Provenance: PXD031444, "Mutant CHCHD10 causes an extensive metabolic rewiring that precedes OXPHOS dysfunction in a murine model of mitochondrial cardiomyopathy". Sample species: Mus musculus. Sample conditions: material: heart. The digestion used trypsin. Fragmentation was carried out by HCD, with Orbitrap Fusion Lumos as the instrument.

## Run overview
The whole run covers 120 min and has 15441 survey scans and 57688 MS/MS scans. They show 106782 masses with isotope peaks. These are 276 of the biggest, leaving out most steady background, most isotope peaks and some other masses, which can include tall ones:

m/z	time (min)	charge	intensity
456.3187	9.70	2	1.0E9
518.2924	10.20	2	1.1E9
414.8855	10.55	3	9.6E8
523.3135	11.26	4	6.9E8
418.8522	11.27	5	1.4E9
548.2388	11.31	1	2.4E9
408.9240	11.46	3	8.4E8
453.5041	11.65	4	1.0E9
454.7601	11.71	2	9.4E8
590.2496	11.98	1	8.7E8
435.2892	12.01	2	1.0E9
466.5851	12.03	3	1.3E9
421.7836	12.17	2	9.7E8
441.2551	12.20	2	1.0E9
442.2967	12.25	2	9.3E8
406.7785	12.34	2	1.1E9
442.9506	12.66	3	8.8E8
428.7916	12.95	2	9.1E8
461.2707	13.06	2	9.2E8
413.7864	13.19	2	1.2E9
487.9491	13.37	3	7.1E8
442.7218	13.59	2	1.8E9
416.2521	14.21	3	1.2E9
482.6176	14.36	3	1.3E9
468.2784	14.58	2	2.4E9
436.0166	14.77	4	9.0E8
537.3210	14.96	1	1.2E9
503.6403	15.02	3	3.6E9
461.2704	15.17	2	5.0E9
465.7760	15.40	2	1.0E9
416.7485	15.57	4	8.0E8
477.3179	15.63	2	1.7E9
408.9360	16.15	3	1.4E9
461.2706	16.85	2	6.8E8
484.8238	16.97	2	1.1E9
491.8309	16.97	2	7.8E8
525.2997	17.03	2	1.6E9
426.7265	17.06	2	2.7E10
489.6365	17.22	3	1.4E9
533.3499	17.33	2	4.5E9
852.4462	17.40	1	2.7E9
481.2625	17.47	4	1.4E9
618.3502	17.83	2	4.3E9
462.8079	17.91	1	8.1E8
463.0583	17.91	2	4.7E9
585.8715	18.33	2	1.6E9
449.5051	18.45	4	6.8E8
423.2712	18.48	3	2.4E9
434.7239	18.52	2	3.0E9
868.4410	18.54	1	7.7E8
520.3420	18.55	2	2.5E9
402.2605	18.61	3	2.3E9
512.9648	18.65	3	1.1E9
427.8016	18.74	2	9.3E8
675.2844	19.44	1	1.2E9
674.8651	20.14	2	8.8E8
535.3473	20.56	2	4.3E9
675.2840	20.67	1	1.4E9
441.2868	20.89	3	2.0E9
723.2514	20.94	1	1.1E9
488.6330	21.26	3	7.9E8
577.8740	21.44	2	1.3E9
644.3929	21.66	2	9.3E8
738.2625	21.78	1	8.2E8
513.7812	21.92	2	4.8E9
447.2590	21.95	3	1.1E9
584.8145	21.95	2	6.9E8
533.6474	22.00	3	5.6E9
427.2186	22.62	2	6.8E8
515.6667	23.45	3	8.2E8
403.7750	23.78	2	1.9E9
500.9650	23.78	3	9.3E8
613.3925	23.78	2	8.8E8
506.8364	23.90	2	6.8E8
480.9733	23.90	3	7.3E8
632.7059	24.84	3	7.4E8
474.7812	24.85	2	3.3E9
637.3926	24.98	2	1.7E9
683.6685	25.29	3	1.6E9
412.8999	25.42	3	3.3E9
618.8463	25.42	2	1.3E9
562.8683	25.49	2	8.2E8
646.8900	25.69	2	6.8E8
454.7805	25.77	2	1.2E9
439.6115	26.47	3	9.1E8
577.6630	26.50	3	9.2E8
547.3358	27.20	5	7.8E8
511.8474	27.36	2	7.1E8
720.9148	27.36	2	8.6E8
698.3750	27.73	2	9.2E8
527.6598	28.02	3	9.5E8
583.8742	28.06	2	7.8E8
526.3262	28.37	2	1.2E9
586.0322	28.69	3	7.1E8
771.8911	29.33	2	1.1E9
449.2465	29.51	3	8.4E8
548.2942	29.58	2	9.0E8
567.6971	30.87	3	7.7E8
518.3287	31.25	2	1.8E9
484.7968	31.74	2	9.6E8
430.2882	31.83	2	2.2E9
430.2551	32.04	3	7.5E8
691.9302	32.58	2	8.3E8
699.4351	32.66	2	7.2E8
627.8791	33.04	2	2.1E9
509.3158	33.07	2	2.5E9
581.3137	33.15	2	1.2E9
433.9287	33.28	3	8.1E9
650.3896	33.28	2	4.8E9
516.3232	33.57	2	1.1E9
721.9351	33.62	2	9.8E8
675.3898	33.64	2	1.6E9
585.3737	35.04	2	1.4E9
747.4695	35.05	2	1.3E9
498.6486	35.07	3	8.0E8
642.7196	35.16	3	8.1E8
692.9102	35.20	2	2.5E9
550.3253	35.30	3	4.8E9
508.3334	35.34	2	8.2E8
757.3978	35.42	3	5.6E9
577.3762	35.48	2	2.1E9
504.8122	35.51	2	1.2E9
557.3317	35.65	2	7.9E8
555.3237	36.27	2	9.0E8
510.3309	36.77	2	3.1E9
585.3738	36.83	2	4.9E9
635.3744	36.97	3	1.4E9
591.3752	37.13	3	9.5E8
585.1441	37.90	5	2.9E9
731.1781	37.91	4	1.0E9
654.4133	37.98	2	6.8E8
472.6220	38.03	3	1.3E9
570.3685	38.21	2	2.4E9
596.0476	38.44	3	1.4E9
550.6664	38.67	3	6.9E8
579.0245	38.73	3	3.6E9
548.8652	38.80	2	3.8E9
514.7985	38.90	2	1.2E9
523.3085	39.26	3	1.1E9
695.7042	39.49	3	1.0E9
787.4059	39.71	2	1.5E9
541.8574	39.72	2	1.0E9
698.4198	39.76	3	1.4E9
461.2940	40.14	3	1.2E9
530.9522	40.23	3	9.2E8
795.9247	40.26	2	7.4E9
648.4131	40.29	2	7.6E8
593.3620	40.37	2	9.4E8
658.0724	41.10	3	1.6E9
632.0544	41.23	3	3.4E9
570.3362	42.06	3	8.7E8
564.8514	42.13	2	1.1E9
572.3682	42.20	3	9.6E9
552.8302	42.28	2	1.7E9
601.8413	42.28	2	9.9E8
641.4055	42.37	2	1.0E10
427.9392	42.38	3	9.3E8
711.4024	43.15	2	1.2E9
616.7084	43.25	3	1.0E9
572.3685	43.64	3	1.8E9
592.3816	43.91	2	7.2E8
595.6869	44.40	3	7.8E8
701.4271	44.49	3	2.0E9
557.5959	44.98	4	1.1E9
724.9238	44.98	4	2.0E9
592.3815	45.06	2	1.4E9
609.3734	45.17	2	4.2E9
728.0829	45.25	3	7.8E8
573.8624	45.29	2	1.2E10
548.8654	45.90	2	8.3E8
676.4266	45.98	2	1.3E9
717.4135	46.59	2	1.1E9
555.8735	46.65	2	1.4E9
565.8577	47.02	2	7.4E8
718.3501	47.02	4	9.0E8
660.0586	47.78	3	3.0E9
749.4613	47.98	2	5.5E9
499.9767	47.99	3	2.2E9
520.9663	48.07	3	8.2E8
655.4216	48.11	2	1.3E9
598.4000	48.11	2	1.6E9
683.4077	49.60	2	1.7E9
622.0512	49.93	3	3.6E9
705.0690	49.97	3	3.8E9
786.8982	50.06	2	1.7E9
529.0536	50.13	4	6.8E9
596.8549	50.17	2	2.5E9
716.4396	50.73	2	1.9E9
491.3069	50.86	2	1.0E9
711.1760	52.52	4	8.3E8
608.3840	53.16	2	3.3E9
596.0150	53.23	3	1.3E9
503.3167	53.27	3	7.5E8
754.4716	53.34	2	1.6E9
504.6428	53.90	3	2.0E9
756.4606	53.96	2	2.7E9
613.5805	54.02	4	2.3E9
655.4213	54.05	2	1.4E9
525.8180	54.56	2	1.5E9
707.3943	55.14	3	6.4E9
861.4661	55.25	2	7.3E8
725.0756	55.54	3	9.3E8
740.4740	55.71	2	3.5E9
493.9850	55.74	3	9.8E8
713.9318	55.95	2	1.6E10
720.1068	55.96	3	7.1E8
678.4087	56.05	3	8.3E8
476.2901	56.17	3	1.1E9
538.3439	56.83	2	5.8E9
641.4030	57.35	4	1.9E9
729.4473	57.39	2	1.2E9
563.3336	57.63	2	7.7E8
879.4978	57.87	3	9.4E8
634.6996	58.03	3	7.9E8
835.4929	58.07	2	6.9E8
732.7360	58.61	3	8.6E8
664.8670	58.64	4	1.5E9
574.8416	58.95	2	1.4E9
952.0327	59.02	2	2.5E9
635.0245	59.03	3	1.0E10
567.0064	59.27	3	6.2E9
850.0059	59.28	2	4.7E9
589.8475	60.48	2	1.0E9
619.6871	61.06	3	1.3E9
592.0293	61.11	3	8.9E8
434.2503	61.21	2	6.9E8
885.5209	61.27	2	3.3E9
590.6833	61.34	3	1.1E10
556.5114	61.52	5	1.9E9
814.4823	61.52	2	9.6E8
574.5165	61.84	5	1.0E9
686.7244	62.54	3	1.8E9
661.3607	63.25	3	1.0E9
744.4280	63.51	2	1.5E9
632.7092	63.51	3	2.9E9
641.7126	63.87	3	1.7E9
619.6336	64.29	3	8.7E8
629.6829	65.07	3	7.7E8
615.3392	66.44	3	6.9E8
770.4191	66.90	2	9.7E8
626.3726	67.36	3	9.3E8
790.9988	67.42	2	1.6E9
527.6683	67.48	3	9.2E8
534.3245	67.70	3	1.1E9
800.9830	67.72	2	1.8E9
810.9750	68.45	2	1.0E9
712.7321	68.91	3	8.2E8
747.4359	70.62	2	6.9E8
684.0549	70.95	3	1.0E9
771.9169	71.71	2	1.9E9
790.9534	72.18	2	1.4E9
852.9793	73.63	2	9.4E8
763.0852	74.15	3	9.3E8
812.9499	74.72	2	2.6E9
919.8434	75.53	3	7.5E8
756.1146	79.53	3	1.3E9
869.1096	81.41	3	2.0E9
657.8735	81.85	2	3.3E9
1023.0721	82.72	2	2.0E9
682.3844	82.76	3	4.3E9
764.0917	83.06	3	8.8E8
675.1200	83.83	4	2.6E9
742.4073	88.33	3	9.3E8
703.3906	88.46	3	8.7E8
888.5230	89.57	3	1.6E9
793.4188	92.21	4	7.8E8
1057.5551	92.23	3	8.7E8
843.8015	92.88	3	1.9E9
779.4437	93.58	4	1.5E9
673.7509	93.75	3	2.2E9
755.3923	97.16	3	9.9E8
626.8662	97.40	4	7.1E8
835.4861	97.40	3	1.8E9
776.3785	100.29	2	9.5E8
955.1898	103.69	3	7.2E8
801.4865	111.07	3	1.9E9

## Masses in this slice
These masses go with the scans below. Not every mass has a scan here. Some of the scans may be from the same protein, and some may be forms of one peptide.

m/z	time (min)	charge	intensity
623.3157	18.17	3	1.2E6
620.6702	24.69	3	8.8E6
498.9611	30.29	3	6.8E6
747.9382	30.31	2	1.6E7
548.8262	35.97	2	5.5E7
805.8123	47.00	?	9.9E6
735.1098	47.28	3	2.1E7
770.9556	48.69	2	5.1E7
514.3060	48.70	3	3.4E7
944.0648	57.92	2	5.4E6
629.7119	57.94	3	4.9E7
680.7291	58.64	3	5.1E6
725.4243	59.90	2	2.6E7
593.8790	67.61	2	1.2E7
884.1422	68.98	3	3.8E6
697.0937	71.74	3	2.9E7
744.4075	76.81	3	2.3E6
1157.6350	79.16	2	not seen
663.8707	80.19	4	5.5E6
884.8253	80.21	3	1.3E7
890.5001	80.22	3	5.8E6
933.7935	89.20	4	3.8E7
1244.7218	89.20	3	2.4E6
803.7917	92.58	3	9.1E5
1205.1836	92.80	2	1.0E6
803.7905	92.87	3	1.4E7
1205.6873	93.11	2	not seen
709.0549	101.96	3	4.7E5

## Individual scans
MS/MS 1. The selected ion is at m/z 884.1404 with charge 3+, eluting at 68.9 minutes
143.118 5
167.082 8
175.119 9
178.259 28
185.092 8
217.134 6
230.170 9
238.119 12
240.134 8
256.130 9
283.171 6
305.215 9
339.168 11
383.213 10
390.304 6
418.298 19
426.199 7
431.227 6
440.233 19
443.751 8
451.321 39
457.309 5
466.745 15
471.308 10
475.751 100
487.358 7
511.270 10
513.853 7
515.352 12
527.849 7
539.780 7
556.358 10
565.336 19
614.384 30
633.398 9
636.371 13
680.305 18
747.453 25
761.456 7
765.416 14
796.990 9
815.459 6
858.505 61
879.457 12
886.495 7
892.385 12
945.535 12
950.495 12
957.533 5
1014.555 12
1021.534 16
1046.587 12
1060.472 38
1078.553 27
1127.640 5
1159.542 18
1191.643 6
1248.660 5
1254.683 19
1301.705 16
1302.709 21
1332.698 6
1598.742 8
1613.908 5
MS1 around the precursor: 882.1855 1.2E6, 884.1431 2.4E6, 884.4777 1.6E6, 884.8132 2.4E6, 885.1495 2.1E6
Fragment assignments:
y1 +K(+304.21) 451.321
y2 +Y 614.384
y3 +F 761.456
y4 +P 858.505
y5 +S 945.535
y6 +T 1046.587
y9 +PSA 1301.705
b1 +(+304.21)-I 418.298
b2 +M(+15.99) 565.336
b3 +A 636.371
b4 +E 765.416
b5 +N 879.457
b6 +A 950.495
b7 +A 1021.534
b8 +G 1078.553
b9 +I 1191.643
b5-CH4SO 815.459
b6-CH4SO 886.495
b7-CH4SO 957.533
b8-CH4SO 1014.555
b9-CH4SO 1127.640
a1 390.304
int SAP-H2O 238.119
int SAP 256.130
cleaved tag 305.215
y9 13C 1302.709
Best candidate: (+304.21)-IM(+15.99)AENAAGISAPSATSPFYK(+304.21)
Estimated confidence: 99%
From: Titin (Ttn, A2ASS6)

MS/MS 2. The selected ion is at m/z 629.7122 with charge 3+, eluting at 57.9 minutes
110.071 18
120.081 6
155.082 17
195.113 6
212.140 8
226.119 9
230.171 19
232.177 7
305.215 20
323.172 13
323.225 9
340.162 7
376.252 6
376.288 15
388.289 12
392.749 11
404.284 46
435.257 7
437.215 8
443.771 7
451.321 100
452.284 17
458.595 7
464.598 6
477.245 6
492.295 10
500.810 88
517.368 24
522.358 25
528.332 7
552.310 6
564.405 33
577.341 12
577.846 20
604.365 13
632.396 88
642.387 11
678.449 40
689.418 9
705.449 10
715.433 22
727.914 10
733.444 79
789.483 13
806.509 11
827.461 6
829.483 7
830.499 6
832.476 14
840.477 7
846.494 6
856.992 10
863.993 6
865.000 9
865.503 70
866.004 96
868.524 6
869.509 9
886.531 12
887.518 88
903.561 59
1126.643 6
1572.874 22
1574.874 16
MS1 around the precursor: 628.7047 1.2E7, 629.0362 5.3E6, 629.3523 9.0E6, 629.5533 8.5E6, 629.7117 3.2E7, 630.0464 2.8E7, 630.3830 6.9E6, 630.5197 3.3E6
Fragment assignments:
y1 +K(+304.21) 451.321
y2 +L 564.405
y3 +N 678.449
y4 +Q 806.509
y5 +P 903.561
y5²⁺ 452.284
y6²⁺ +P 500.810
y8²⁺ +PG 577.846
b1 +(+304.21)-V 404.284
b2 +L 517.368
b3 +D 632.396
b4 +T 733.444
b5 +P 830.499
b6 +G 887.518
y4-NH3 789.483
y5-NH3 886.531
y5-NH3²⁺ 443.771
y6-NH3²⁺ 492.295
b4-H2O 715.433
b6-H2O 869.509
a1 376.288
a4 705.449
int PG 155.082
int PP 195.113
int PQ 226.119
int PPQ 323.172
int PQN 340.162
int PPQN 437.215
int PGPPQ 477.245
cleaved tag 305.215
Best candidate: (+304.21)-VLDTPGPPQNLK(+304.21)
Estimated confidence: 99%
From: Titin (Ttn, A2ASS6)

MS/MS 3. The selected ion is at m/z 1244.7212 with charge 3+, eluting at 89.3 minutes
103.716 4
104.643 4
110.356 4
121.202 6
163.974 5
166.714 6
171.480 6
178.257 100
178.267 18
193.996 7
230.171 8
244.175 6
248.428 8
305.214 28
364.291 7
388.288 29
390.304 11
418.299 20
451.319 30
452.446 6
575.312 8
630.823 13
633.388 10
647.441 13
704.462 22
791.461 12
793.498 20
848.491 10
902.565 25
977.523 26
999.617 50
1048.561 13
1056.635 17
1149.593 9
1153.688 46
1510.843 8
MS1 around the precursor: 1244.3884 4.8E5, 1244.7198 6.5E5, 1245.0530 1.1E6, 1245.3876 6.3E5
Fragment assignments:
y1 +K(+304.21) 451.319
y3 +PV 647.441
y4 +G 704.462
y6 +PT 902.565
y7 +P 999.617
y8 +G 1056.635
y9 +P 1153.688
y10²⁺ +K(+304.21) 793.498
b1 +(+304.21)-L 418.299
b3 +TN 633.388
b5 +SA 791.461
b7 +GE 977.523
b8 +A 1048.561
b9 +T 1149.593
a1 390.304
cleaved tag 305.214
Best candidate: (+304.21)-LTNSAGEATETLNVIVLDK(+304.21)PGPPTGPVK(+304.21) via the M+1 peak
Estimated confidence: 95%
From: Titin (Ttn, A2ASS6)

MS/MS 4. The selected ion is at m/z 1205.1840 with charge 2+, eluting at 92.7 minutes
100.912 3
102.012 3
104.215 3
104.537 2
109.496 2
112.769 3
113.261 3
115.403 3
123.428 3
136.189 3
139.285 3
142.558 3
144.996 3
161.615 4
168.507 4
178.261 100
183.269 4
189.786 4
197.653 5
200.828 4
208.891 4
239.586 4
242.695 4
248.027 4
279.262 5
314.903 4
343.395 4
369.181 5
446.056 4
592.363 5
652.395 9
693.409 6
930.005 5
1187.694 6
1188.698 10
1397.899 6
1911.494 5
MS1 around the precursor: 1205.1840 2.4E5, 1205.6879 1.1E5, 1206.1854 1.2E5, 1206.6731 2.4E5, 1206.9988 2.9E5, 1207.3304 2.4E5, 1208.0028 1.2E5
Fragment assignments:
y4 652.395
y9 1187.694
b3 +(+304.21)-TSV 592.363
b4 +T 693.409
Best candidate: (+304.21)-TSVTLTWEPPLLDGGSK(+304.21)
Estimated confidence: 90%
From: Titin (Ttn, A2ASS6)

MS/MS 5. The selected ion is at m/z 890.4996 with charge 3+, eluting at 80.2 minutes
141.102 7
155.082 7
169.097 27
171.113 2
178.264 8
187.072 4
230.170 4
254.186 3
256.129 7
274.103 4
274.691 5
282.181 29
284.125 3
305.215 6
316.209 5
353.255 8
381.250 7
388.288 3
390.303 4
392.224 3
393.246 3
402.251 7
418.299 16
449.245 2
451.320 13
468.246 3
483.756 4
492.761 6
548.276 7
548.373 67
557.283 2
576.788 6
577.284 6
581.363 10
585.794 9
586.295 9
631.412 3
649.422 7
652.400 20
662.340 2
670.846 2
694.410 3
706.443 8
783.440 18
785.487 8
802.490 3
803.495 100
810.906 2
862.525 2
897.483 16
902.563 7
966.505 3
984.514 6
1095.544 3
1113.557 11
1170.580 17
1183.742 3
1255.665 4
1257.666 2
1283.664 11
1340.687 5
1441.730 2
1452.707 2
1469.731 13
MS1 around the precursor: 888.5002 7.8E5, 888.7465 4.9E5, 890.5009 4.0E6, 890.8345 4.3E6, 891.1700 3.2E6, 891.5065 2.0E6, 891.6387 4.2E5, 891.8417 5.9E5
Fragment assignments:
y1 +K(+304.21) 451.320
y2 +P 548.373
y2²⁺ 274.691
y3 +T 649.422
y4 +G 706.443
y5 +P 803.495
y5²⁺ 402.251
y6 +V 902.563
b1 +(+304.21)-I 418.299
b2 +Y 581.363
b3 +A 652.400
b4 +M 783.440
b5 +N 897.483
b6 +S 984.514
b7 +E 1113.557
b8 +G 1170.580
b9 +L 1283.664
b10 +G 1340.687
b11 +E 1469.731
y3-H2O 631.412
y3-H2O²⁺ 316.209
y5-H2O 785.487
y5-H2O²⁺ 393.246
b6-H2O 966.505
b7-H2O 1095.544
b11-NH3 1452.707
a1 390.303
a9 1255.665
a11 1441.730
int PG 155.082
int GL 171.113
int EG 187.072
int PGT 256.129
int SEG 274.103
int ALVP 381.250
cleaved tag 305.215
Best candidate: (+304.21)-IYAMNSEGLGEP(+15.99)ALVPGTPK(+304.21) via the M+1 peak
Estimated confidence: 90%
From: Titin (Ttn, A2ASS6)

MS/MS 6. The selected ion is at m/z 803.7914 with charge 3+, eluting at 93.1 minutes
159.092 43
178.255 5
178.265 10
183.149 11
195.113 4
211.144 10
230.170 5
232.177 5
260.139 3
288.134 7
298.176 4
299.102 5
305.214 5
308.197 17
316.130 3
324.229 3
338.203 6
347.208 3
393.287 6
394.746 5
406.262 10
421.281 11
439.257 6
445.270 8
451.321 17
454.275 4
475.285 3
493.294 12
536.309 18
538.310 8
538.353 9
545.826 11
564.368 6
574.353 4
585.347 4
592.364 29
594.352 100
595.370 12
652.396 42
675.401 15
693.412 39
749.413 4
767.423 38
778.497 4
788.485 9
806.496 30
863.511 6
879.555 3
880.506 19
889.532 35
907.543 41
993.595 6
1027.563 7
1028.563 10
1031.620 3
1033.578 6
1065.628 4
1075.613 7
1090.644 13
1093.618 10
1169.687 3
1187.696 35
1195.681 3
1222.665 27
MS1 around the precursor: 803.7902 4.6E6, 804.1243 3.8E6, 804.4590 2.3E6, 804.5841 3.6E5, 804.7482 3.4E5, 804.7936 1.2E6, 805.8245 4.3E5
Same neutral mass as scan 4, at another charge and at about the same time. Recurring here: that scan's b3, b4, y4 and y9.
Fragment assignments:
y1 +K(+304.21) 451.321
y2 +S 538.353
y3 +G 595.370
y4 +G 652.396
y5 +D 767.423
y6 +L 880.506
y7 +L 993.595
y8 +P 1090.644
y8²⁺ 545.826
y9 +P 1187.696
y9²⁺ 594.352
b1 +(+304.21)-T 406.262
b2 +S 493.294
b3 +V 592.364
b4 +T 693.412
b5 +L 806.496
b6 +T 907.543
b7 +W 1093.618
b8 +E 1222.665
y5-H2O 749.413
y9-H2O 1169.687
y9-H2O²⁺ 585.347
b2-H2O 475.285
b3-H2O 574.353
b4-H2O 675.401
b5-H2O 788.485
b6-H2O 889.532
b7-H2O 1075.613
a3 564.368
a5 778.497
a7 1065.628
int PL-CO 183.149
int PP 195.113
int PL 211.144
int TW-CO 260.139
int TW 288.134
int PPL 308.197
int WE 316.130
int PLL 324.229
int PPLL 421.281
int PLLD 439.257
int PPLLD 536.309
imm(W) 159.092
cleaved tag 305.214
Best candidate: (+304.21)-TSVTLTWEPPLLDGGSK(+304.21)
Estimated confidence: 99%
From: Titin (Ttn, A2ASS6)

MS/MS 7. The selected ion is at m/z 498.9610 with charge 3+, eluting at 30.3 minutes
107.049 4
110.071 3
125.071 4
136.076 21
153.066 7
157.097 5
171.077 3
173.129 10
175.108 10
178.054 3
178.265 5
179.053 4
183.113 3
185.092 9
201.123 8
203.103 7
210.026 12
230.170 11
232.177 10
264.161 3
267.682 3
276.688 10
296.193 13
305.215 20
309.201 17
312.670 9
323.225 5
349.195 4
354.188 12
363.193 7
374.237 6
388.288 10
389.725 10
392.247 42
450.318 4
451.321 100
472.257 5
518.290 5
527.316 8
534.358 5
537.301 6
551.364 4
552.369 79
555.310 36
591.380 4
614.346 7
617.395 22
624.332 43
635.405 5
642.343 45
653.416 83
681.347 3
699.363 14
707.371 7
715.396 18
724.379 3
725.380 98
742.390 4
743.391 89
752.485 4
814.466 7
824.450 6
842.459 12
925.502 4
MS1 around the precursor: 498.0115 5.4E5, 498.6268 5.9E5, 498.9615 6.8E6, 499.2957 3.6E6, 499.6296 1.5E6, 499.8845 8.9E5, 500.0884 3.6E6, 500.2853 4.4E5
Fragment assignments:
y1 +K(+304.21) 451.321
y2 +T 552.369
y2²⁺ 276.688
y3 +T 653.416
y4 +V 752.485
b1 +(+304.21)-S 392.247
b2 +Y 555.310
b3 +S 642.343
b4 +T 743.391
b5 +V 842.459
y2-H2O 534.358
y2-H2O²⁺ 267.682
y3-H2O 635.405
b2-H2O 537.301
b3-H2O 624.332
b4-H2O 725.380
b5-H2O 824.450
b6-H2O 925.502
a2 527.316
a3 614.346
a4 715.396
a5 814.466
int TV-CO 173.129
int TT-CO 175.108
int TV-H2O 183.113
int TT-H2O 185.092
int TV 201.123
int TT 203.103
imm(Y) 136.076
cleaved tag 305.215
Best candidate: (+304.21)-SYSTVTTK(+304.21)
Estimated confidence: 99%
From: Titin (Ttn, A2ASS6)

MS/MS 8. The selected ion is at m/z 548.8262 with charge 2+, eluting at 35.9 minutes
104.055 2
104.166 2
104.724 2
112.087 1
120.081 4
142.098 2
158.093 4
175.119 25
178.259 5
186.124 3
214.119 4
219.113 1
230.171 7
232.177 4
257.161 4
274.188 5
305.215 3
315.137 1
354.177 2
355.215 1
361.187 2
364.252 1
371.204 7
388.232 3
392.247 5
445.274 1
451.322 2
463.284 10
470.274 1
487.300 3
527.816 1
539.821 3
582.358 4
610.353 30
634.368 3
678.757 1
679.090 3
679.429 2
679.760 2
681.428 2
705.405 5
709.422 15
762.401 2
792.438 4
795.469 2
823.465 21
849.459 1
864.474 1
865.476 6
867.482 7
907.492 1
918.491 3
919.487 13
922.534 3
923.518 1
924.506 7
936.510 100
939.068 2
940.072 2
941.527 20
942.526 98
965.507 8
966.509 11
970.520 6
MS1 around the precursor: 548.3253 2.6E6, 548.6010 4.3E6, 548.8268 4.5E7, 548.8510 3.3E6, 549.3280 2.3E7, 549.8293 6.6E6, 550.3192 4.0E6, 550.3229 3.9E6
Fragment assignments:
y1 +R 175.119
y2 +V 274.188
y3 +N 388.232
y4 +V 487.300
y5 +F 634.368
y6 +A 705.405
b1 +(+304.21)-S 392.247
b2 +A 463.284
b3 +F 610.353
b4 +V 709.422
b5 +N 823.465
b6 +V 922.534
y1-NH3 158.093
y2-NH3 257.161
y3-NH3 371.204
y4-NH3 470.274
b2-H2O 445.274
a1 364.252
a3 582.358
a4 681.428
a5 795.469
p-H2O²⁺ 539.821
int FVN 361.187
imm(R-NH3) 112.087
imm(F) 120.081
cleaved tag 305.215
Best candidate: (+304.21)-SAFVNVR
Estimated confidence: 99%
From: Titin (Ttn, A2ASS6)

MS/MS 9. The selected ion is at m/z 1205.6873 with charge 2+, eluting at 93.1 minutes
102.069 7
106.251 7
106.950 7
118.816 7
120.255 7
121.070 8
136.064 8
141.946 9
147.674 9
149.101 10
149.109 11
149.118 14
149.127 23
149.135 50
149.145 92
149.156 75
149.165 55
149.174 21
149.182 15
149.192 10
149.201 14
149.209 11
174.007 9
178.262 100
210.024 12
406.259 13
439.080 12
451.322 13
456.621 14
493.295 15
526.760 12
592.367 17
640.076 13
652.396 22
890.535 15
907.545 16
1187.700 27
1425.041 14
Fragment assignments:
y1 +K(+304.21) 451.322
y4 +GGS 652.396
y9 1187.700
b1 +(+304.21)-T 406.259
b2 +S 493.295
b3 +V 592.367
b6 +TLT 907.545
Best candidate: (+304.21)-TSVTLTWEPPLLDGGSK(+304.21) via the M+1 peak
Estimated confidence: 85%
From: Titin (Ttn, A2ASS6)

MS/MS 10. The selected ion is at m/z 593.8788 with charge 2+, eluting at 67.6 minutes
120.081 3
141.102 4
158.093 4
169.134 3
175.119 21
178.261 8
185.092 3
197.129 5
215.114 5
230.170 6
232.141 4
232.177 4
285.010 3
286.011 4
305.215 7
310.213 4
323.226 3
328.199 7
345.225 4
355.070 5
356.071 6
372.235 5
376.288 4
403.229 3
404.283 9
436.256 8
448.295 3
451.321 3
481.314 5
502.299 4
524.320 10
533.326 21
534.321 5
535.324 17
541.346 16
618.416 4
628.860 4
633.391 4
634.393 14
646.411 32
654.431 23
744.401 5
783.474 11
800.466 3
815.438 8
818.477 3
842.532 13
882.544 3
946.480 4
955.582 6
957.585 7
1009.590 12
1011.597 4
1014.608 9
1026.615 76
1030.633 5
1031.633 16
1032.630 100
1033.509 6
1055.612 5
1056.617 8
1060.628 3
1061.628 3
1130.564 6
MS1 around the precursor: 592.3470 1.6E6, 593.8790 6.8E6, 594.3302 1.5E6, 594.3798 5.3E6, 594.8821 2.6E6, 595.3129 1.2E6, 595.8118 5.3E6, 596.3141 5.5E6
Fragment assignments:
y1 +R 175.119
y2 +G 232.141
y3 +L 345.225
y5 +PV 541.346
y6 +I 654.431
y7 +E 783.474
b1 +(+304.21)-V 404.283
b2 +E 533.326
b3 +I 646.411
b5 +PV 842.532
y1-NH3 158.093
y2-NH3 215.114
y3-NH3 328.199
y5-NH3 524.320
a1 376.288
a3 618.416
int IPV 310.213
cleaved tag 305.215
Best candidate: (+304.21)-VEIPVLGR
Estimated confidence: 99%
From: Titin (Ttn, A2ASS6)

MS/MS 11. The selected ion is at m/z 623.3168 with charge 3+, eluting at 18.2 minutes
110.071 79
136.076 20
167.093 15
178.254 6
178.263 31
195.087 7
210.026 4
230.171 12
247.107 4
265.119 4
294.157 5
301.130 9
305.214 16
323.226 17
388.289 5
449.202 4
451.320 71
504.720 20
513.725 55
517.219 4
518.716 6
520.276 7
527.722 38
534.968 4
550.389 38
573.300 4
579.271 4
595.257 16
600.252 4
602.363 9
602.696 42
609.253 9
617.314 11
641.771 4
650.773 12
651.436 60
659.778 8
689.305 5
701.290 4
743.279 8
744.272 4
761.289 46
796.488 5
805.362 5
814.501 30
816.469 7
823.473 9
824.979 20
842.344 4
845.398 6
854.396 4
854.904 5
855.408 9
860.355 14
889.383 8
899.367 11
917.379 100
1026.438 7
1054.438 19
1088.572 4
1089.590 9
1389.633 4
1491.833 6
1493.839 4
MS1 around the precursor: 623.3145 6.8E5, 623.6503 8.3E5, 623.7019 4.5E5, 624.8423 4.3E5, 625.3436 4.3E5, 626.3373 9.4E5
Fragment assignments:
y1 +K(+304.21) 451.320
y2 +V 550.389
y3 +T 651.436
y4 +Y 814.501
b4 517.219
b6 +ED 761.289
b7 +V 860.355
b8 +G 917.379
b9 +H 1054.438
b9²⁺ 527.722
b10²⁺ +Y 609.253
b11²⁺ +T 659.778
y4-H2O 796.488
b6-H2O 743.279
b7-H2O 842.344
b8-H2O 899.367
b9-H2O²⁺ 518.716
b10-H2O²⁺ 600.252
b11-H2O²⁺ 650.773
a8 889.383
a9 1026.438
p-H2O³⁺ 617.314
int GH-CO 167.093
int GH 195.087
int YT-H2O 247.107
int YT 265.119
int VGH 294.157
int HY 301.130
imm(H) 110.071
imm(Y) 136.076
cleaved tag 305.214
Best candidate: EAC(+57.02)REDVGHYTVK(+304.21)
Estimated confidence: 99%
From: Titin (Ttn, A2ASS6)

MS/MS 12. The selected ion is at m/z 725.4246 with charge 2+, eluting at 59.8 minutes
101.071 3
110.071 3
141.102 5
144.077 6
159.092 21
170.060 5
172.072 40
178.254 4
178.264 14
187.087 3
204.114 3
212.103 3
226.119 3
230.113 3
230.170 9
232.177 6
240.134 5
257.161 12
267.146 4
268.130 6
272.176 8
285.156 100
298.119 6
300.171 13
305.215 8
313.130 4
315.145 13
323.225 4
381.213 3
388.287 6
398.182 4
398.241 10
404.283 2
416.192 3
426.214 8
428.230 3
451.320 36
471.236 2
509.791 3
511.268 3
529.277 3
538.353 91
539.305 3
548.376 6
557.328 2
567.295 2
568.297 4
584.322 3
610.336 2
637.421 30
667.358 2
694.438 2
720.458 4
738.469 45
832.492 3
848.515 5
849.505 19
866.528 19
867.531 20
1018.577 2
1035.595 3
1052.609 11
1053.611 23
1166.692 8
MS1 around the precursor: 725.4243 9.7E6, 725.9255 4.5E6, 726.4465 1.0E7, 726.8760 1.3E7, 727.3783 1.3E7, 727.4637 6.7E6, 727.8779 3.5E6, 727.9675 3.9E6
Fragment assignments:
y1 +K(+304.21) 451.320
y2 +S 538.353
y3 +V 637.421
y4 +T 738.469
y5 +Q 866.528
y6 +W 1052.609
b2 +NG 172.072
b3 +I 285.156
b4 +L 398.241
b5 +W 584.322
y4-H2O 720.458
y5-H2O 848.515
y5-NH3 849.505
b3-H2O 267.146
b3-NH3 268.130
b4-NH3 381.213
b5-NH3 567.295
a2 144.077
a3 257.161
int QT-H2O 212.103
int QT 230.113
int LW-CO 272.176
int LW 300.171
int WQ 315.145
int WQT-H2O 398.182
int WQT 416.192
int LWQ 428.230
int LWQT 529.277
imm(Q) 101.071
imm(W) 159.092
cleaved tag 305.215
y5 13C 867.531
Best candidate: NGILWQTVSK(+304.21)
Estimated confidence: 99%
From: Titin (Ttn, A2ASS6)

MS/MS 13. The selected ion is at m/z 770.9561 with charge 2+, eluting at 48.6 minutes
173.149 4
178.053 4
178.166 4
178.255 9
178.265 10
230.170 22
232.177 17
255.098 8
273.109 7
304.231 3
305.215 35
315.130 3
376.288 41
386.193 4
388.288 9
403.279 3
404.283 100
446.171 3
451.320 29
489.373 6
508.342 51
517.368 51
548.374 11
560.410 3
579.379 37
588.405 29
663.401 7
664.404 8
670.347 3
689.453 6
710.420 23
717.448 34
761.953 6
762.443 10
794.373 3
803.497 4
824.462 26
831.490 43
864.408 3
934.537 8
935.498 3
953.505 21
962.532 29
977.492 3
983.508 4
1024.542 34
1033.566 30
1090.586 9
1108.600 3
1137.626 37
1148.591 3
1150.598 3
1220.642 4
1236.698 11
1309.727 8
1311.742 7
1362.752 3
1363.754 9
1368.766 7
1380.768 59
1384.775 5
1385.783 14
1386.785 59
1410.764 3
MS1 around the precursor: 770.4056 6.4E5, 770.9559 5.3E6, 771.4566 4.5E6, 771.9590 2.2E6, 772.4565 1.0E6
Fragment assignments:
y1 +K(+304.21) 451.320
y2 +G 508.342
y3 +A 579.379
y4 +M 710.420
y5 +N 824.462
y6 +E 953.505
y7 +A 1024.542
y8 +I 1137.626
b1 +(+304.21)-V 404.283
b2 +I 517.368
b3 +A 588.405
b4 +E 717.448
b5 +N 831.490
b6 +M 962.532
b7 +A 1033.566
b8 +G 1090.586
y6-H2O 935.498
a1 376.288
a2 489.373
a3 560.410
a4 689.453
a5 803.497
a6 934.537
p-H2O²⁺ 761.953
p-NH3²⁺ 762.443
int AEN 315.130
int AENM 446.171
cleaved tag 305.215
Best candidate: (+304.21)-VIAENMAGK(+304.21)
Estimated confidence: 99%
From: Titin (Ttn, A2ASS6)

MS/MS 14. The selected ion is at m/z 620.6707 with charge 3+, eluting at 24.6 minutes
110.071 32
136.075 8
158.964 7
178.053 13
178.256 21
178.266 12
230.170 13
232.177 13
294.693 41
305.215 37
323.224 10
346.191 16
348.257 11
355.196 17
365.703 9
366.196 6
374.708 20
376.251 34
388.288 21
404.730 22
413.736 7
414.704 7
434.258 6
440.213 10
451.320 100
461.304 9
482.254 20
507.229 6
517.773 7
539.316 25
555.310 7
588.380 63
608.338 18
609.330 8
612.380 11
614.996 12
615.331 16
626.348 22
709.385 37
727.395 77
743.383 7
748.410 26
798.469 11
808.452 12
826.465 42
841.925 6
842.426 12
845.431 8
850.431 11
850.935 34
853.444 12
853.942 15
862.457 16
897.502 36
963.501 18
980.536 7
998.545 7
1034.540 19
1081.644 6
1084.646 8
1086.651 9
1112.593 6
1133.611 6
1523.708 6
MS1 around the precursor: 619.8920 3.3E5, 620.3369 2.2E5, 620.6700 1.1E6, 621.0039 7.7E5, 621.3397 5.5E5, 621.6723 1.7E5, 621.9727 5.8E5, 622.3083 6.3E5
Fragment assignments:
y1 +K(+304.21) 451.320
y2 +H 588.380
y2²⁺ 294.693
y3 +C(+57.02) 748.410
y3²⁺ 374.708
y4 +N 862.457
y5 +T 963.501
y5²⁺ 482.254
y6 +A 1034.540
y6²⁺ 517.773
y7 +V 1133.611
b1 +(+304.21)-A 376.251
b2 +Y 539.316
b3 +S 626.348
b4 +T 727.395
b5 +V 826.465
b6 +A 897.502
b7 +T 998.545
b8 +N 1112.593
y3-NH3²⁺ 366.196
y4-NH3 845.431
b3-H2O 608.338
b4-H2O 709.385
b5-H2O 808.452
b7-H2O 980.536
a1 348.257
a5 798.469
p-NH3³⁺ 614.996
imm(H) 110.071
imm(Y) 136.075
cleaved tag 305.215
p-NH3³⁺ 13C 615.331
Best candidate: (+304.21)-AYSTVATNC(+57.02)HK(+304.21)
Estimated confidence: 99%
From: Titin (Ttn, A2ASS6)

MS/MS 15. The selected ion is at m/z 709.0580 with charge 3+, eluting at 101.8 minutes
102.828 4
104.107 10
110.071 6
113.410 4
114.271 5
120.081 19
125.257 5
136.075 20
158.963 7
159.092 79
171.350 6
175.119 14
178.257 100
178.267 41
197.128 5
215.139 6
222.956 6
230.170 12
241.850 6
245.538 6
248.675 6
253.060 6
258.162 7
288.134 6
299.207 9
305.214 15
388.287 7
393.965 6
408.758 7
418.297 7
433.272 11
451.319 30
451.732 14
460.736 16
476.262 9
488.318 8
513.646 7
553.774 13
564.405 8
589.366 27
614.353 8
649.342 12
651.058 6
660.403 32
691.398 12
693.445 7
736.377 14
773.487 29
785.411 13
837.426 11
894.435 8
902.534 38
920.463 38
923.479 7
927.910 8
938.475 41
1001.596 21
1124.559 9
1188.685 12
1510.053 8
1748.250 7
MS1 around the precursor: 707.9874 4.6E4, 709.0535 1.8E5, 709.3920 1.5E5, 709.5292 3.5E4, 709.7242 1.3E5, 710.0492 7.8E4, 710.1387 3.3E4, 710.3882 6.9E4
Fragment assignments:
y1 +R 175.119
y4 +TVI 488.318
y5 +T 589.366
y6 +A 660.403
y7 +L 773.487
y8 +E 902.534
y9 +V 1001.596
b1 +(+304.21)-Q 433.272
b3 +TD 649.342
b4 +S 736.377
b5 +T 837.426
b6 +T 938.475
b7 +W 1124.559
b6-H2O 920.463
int TW 288.134
imm(W) 159.092
cleaved tag 305.214
Best candidate: (+304.21)-QTDSTTWVELATTVIR
Estimated confidence: 99%
From: Titin (Ttn, A2ASS6)

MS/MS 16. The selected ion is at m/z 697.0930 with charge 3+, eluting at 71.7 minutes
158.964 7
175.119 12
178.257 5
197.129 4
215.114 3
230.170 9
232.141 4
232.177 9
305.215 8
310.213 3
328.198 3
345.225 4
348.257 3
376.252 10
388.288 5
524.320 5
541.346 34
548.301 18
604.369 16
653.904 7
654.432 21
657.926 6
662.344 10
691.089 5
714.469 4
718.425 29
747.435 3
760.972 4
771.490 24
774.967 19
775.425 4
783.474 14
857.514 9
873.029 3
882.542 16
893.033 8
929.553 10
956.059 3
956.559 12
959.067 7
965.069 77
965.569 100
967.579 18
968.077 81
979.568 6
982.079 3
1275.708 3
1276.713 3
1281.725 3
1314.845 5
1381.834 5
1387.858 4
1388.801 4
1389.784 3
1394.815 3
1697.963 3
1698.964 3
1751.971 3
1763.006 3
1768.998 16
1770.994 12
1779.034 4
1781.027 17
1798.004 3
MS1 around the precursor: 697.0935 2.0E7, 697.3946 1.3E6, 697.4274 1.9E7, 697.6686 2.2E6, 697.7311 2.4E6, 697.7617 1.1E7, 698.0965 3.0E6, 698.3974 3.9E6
Compared with scan 10, the neutral mass is about 902.51 Da heavier. Shared peaks include that scan's y1, y2, y3, y5, y6 and y7.
Fragment assignments:
y1 +R 175.119
y2 +G 232.141
y3 +L 345.225
y5 +PV 541.346
y6 +I 654.432
y7 +E 783.474
y8 +V 882.542
y9 +K(+304.21) 1314.845
y9²⁺ 657.926
y10²⁺ +I 714.469
y11²⁺ +N 771.490
y13²⁺ +GD 857.514
b1 +(+304.21)-A 376.252
b3 +GD 548.301
b4 +N 662.344
b5 +I 775.425
b6²⁺ +K(+304.21) 604.369
b7²⁺ +V 653.904
b8²⁺ +E 718.425
b9²⁺ +I 774.967
b11²⁺ +PV 873.029
y2-NH3 215.114
y3-NH3 328.198
y5-NH3 524.320
a1 348.257
a5 747.435
p-H2O³⁺ 691.089
int IPV 310.213
cleaved tag 305.215
Best candidate: (+304.21)-AGDNIK(+304.21)VEIPVLGR
Estimated confidence: 99%
From: Titin (Ttn, A2ASS6)

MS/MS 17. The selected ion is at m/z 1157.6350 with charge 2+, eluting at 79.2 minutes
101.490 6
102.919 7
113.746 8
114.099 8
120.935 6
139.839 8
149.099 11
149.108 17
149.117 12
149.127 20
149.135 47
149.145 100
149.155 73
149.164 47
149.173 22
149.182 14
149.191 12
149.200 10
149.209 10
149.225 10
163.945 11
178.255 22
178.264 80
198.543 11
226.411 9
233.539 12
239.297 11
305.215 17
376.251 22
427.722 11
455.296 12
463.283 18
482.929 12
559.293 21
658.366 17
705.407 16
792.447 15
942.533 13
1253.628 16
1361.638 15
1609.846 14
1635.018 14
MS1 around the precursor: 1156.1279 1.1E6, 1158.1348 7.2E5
Fragment assignments:
y5 559.293
y6 +V 658.366
y15 1609.846
b1 +(+304.21)-A 376.251
b2 +S 463.283
b4 +IE 705.407
b5 +S 792.447
cleaved tag 305.215
Best candidate: (+304.21)-ASIESTSSYTLLVVGNVNR
Estimated confidence: 90%
From: Titin (Ttn, A2ASS6)

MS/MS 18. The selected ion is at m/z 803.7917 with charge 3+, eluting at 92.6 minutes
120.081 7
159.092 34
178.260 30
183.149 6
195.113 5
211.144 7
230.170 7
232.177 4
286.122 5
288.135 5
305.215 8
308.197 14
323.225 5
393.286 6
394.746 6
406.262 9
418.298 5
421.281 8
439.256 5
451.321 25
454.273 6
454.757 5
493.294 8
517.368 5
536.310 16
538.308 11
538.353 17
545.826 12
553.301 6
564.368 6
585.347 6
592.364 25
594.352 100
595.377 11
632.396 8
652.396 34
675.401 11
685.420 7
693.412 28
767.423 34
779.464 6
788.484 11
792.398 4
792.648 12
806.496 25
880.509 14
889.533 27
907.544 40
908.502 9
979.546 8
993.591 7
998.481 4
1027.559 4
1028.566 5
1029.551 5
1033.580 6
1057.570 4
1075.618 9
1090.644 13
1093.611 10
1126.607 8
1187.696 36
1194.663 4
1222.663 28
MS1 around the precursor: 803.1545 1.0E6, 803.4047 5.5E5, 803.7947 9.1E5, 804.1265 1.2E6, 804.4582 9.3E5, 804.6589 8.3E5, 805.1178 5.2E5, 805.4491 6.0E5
Same neutral mass as scan 4, at another charge and at about the same time. Shared peaks include that scan's b3, b4, y4 and y9.
Fragment assignments:
y1 +K(+304.21) 451.321
y2 +S 538.353
y3 +G 595.377
y4 +G 652.396
y5 +D 767.423
y6 +L 880.509
y7 +L 993.591
y8 +P 1090.644
y8²⁺ 545.826
y9 +P 1187.696
y9²⁺ 594.352
b1 +(+304.21)-T 406.262
b2 +S 493.294
b3 +V 592.364
b4 +T 693.412
b5 +L 806.496
b6 +T 907.544
b8 +WE 1222.663
y9-H2O²⁺ 585.347
b4-H2O 675.401
b5-H2O 788.484
b6-H2O 889.533
b7-H2O 1075.618
a3 564.368
int PL-CO 183.149
int PP 195.113
int PL 211.144
int TW 288.135
int PPL 308.197
int PPLL 421.281
int PLLD 439.256
int PPLLD 536.310
int PLLDGG 553.301
imm(W) 159.092
cleaved tag 305.215
Best candidate: (+304.21)-TSVTLTWEPPLLDGGSK(+304.21)
Estimated confidence: 99%
From: Titin (Ttn, A2ASS6)

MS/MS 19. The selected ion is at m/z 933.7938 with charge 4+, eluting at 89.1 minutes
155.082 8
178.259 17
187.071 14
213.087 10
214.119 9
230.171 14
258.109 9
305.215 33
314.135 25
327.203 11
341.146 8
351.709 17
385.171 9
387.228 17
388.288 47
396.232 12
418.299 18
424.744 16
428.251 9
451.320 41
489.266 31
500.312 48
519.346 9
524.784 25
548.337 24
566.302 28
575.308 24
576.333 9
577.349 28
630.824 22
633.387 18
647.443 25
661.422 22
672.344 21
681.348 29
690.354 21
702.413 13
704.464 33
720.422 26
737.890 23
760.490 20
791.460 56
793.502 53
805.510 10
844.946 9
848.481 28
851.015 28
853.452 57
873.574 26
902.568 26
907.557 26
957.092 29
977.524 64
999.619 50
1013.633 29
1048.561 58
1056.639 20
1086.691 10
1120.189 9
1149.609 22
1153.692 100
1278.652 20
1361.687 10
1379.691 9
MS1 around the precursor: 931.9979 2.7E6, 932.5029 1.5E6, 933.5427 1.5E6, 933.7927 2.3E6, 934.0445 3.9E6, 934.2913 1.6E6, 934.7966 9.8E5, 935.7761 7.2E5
Fragment assignments:
y1 +K(+304.21) 451.320
y3 +PV 647.443
y4 +G 704.464
y5 +T 805.510
y6 +P 902.568
y7 +P 999.619
y7²⁺ 500.312
y8 +G 1056.639
y9 +P 1153.692
y9²⁺ 577.349
y10²⁺ +K(+304.21) 793.502
y11²⁺ +D 851.015
y12²⁺ +L 907.557
y13²⁺ +V 957.092
y14²⁺ +I 1013.633
y16²⁺ +NV 1120.189
b1 +(+304.21)-L 418.299
b2 +T 519.346
b3 +N 633.387
b4 +S 720.422
b5 +A 791.460
b6 +G 848.481
b7 +E 977.524
b8 +A 1048.561
b9 +T 1149.609
b10 +E 1278.652
b11 +T 1379.691
b4-H2O 702.413
b11-H2O 1361.687
int PG 155.082
int GE 187.071
int NV 214.119
int AGE 258.109
int LNV 327.203
int TLNV 428.251
int DK(+304.21) 548.337
int LDK(+304.21) 661.422
int VLDK(+304.21) 760.490
cleaved tag 305.215
Best candidate: (+304.21)-LTNSAGEATETLNVIVLDK(+304.21)PGPPTGPVK(+304.21) via the M+1 peak
Estimated confidence: 99%
From: Titin (Ttn, A2ASS6)

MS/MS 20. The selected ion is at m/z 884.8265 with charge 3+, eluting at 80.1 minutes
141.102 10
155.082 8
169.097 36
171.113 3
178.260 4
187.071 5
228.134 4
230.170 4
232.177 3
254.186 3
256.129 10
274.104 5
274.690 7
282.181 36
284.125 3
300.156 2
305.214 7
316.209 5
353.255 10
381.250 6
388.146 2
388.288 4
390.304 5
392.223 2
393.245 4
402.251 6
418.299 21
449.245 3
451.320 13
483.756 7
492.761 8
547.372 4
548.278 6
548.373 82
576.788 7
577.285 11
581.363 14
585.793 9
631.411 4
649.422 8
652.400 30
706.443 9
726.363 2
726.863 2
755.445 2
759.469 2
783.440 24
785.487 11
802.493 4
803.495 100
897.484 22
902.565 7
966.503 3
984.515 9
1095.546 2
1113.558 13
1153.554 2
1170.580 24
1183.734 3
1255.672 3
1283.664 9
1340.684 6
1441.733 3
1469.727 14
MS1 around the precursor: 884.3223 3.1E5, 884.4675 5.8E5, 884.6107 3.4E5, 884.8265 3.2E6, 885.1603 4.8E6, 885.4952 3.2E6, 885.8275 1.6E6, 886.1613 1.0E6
Fragment assignments:
y1 +K(+304.21) 451.320
y2 +P 548.373
y2²⁺ 274.690
y3 +T 649.422
y4 +G 706.443
y5 +P 803.495
y5²⁺ 402.251
y6 +V 902.565
y9 +PAL 1183.734
b1 +(+304.21)-I 418.299
b2 +Y 581.363
b3 +A 652.400
b4 +M 783.440
b5 +N 897.484
b6 +S 984.515
b7 +E 1113.558
b8 +G 1170.580
b9 +L 1283.664
b10 +G 1340.684
b11 +E 1469.727
y3-H2O 631.411
y3-H2O²⁺ 316.209
y5-H2O 785.487
y5-H2O²⁺ 393.245
b6-H2O 966.503
b7-H2O 1095.546
b8-NH3 1153.554
a1 390.304
a4 755.445
a9 1255.672
a11 1441.733
int PA-CO 141.102
int PG 155.082
int PA 169.097
int GL 171.113
int EG 187.071
int GLG 228.134
int PGT 256.129
int SEG 274.104
int PAL 282.181
int GEP 284.125
int EGL 300.156
int PALV 381.250
int NSEG 388.146
cleaved tag 305.214
Best candidate: (+304.21)-IYAMNSEGLGEPALVPGTPK(+304.21)
Estimated confidence: 99%
From: Titin (Ttn, A2ASS6)

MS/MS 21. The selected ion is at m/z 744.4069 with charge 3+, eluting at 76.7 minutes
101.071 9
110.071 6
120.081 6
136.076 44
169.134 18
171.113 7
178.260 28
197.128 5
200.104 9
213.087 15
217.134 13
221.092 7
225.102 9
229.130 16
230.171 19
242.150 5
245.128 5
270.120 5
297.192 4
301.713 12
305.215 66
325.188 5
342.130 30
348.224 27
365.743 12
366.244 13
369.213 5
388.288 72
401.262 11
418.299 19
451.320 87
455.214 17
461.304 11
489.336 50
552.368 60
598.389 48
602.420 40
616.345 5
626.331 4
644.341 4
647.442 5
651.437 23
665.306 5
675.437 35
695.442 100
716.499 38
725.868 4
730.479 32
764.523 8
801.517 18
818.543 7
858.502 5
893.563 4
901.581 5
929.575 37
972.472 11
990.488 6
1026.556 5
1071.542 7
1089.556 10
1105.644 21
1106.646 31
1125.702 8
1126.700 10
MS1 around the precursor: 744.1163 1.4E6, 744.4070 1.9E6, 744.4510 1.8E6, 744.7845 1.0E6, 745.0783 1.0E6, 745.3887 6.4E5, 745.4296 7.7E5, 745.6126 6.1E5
Fragment assignments:
y1 +K(+304.21) 451.320
y2 +F 598.389
y3 +P 695.442
y3²⁺ 348.224
y4 +Y 858.502
b2 +YG 221.092
b7 644.341
b11 990.488
b12 +V 1089.556
y6-NH3 1026.556
b7-H2O 626.331
b11-H2O 972.472
b12-H2O 1071.542
a7 616.345
int GPGI 325.188
int PGIT 369.213
imm(F) 120.081
imm(Y) 136.076
cleaved tag 305.215
Best candidate: YGVGPGITSASVVANYPFK(+304.21)
Estimated confidence: 90%
From: Titin (Ttn, A2ASS6)

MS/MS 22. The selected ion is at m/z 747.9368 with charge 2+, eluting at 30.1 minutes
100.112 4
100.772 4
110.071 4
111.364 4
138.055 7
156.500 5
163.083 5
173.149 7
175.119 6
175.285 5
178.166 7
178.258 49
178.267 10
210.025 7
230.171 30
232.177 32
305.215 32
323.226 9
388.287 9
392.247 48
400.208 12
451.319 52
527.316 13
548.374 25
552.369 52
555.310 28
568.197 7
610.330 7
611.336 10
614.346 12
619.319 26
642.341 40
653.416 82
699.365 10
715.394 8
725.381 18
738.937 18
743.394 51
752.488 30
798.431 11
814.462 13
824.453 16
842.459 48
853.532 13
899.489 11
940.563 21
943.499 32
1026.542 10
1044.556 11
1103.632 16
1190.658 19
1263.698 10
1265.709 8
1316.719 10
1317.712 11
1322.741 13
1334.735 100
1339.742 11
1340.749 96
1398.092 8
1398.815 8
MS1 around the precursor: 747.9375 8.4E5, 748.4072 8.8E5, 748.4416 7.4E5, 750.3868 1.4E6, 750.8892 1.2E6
The same neutral mass as scan 7, in a different charge state and at about the same time. Recurring here: that scan's b2, b3, b4, b5, y1, y2, y3 and y4.
Fragment assignments:
y1 +K(+304.21) 451.319
y2 +T 552.369
y3 +T 653.416
y4 +V 752.488
y5 +T 853.532
y6 +S 940.563
y7 +Y 1103.632
b1 +(+304.21)-S 392.247
b2 +Y 555.310
b3 +S 642.341
b4 +T 743.394
b5 +V 842.459
b6 +T 943.499
b7 +T 1044.556
b4-H2O 725.381
b5-H2O 824.453
b7-H2O 1026.542
a2 527.316
a3 614.346
a4 715.394
a5 814.462
p-H2O²⁺ 738.937
cleaved tag 305.215
Best candidate: (+304.21)-SYSTVTTK(+304.21)
Estimated confidence: 99%
From: Titin (Ttn, A2ASS6)

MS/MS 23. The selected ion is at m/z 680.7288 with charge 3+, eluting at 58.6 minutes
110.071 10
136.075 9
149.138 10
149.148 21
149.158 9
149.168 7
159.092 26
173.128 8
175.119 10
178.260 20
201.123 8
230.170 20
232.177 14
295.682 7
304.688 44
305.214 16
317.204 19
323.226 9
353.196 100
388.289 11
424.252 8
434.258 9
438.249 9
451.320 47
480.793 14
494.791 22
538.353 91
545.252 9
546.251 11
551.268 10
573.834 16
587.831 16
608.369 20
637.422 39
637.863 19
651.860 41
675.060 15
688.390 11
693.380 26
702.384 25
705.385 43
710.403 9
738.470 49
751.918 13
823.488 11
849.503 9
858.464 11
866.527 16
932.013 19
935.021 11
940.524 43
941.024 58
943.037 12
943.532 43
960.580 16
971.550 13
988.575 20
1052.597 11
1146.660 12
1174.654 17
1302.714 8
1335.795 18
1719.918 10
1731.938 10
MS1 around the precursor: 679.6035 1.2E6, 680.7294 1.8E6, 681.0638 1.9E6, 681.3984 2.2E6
Relative to scan 12, the neutral mass is about 590.33 Da heavier. Recurring here: scan 12's y1, y2, y3, y4, y5 and y6. Moved by the same mass: that scan's b4 to 988.575 (b6 here), b5 to 1174.654 (b7 here).
Fragment assignments:
y1 +K(+304.21) 451.320
y2 +S 538.353
y3 +V 637.422
y4 +T 738.470
y5 +Q 866.527
y6 +W 1052.597
y9 +GIL 1335.795
b1 +(+304.21)-E 434.258
b2²⁺ +R 295.682
b3 +N(+0.98) 705.385
b3²⁺ 353.196
b5²⁺ +GI 438.249
b6 +L 988.575
b6²⁺ 494.791
b7 +W 1174.654
b7²⁺ 587.831
b8 +Q 1302.714
b8²⁺ 651.860
b9²⁺ +T 702.384
b10²⁺ +V 751.918
y5-NH3 849.503
b5-NH3 858.464
b6-NH3 971.550
b9-H2O²⁺ 693.380
a6 960.580
a7 1146.660
p-NH3³⁺ 675.060
int TV-CO 173.128
int TV 201.123
imm(W) 159.092
cleaved tag 305.214
Best candidate: (+304.21)-ERN(+0.98)GILWQTVSK(+304.21)
Estimated confidence: 99%
From: Titin (Ttn, A2ASS6)

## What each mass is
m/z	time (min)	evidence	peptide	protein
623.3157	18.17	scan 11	EAC(+57.02)REDVGHYTVK(+304.21)	Ttn
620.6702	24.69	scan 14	(+304.21)-AYSTVATNC(+57.02)HK(+304.21)	Ttn
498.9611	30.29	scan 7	(+304.21)-SYSTVTTK(+304.21)	Ttn
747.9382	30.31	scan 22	(+304.21)-SYSTVTTK(+304.21)	Ttn
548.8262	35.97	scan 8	(+304.21)-SAFVNVR	Ttn
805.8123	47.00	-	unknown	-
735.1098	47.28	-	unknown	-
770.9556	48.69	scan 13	(+304.21)-VIAENMAGK(+304.21)	Ttn
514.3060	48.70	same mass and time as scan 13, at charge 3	(+304.21)-VIAENMAGK(+304.21)	Ttn
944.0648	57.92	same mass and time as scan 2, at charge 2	(+304.21)-VLDTPGPPQNLK(+304.21)	Ttn
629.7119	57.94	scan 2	(+304.21)-VLDTPGPPQNLK(+304.21)	Ttn
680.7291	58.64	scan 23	(+304.21)-ERN(+0.98)GILWQTVSK(+304.21)	Ttn
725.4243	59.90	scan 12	NGILWQTVSK(+304.21)	Ttn
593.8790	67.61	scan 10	(+304.21)-VEIPVLGR	Ttn
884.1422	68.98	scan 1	(+304.21)-IM(+15.99)AENAAGISAPSATSPFYK(+304.21)	Ttn
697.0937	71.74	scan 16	(+304.21)-AGDNIK(+304.21)VEIPVLGR	Ttn
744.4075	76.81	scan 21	YGVGPGITSASVVANYPFK(+304.21)	Ttn
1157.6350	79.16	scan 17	(+304.21)-ASIESTSSYTLLVVGNVNR	Ttn
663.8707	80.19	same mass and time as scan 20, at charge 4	(+304.21)-IYAMNSEGLGEPALVPGTPK(+304.21)	Ttn
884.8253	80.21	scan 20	(+304.21)-IYAMNSEGLGEPALVPGTPK(+304.21)	Ttn
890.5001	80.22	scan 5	(+304.21)-IYAMNSEGLGEP(+15.99)ALVPGTPK(+304.21) via the M+1 peak	Ttn
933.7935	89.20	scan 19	(+304.21)-LTNSAGEATETLNVIVLDK(+304.21)PGPPTGPVK(+304.21) via the M+1 peak	Ttn
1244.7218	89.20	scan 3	(+304.21)-LTNSAGEATETLNVIVLDK(+304.21)PGPPTGPVK(+304.21) via the M+1 peak	Ttn
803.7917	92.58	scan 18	(+304.21)-TSVTLTWEPPLLDGGSK(+304.21)	Ttn
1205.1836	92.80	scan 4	(+304.21)-TSVTLTWEPPLLDGGSK(+304.21)	Ttn
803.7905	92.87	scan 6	(+304.21)-TSVTLTWEPPLLDGGSK(+304.21)	Ttn
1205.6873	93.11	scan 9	(+304.21)-TSVTLTWEPPLLDGGSK(+304.21) via the M+1 peak	Ttn
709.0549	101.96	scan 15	(+304.21)-QTDSTTWVELATTVIR	Ttn

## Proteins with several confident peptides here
- Scans 1, 2, 3, 4, 5, 6, 7, 8, 9, 10, 11, 12, 13, 14, 15, 16, 17, 18, 19, 20, 21, 22 and 23: 17 peptides of Titin (Ttn, A2ASS6). These scans cover residues 22702-22709, 22868-22881, 22989-23004, 23028-23046, 23088-23099, 23122-23130, 23518-23537, 23620-23639, 23694-23712, 23730-23748, 23755-23771, 23786-23796 and 23998-24038 of its 35213 residues.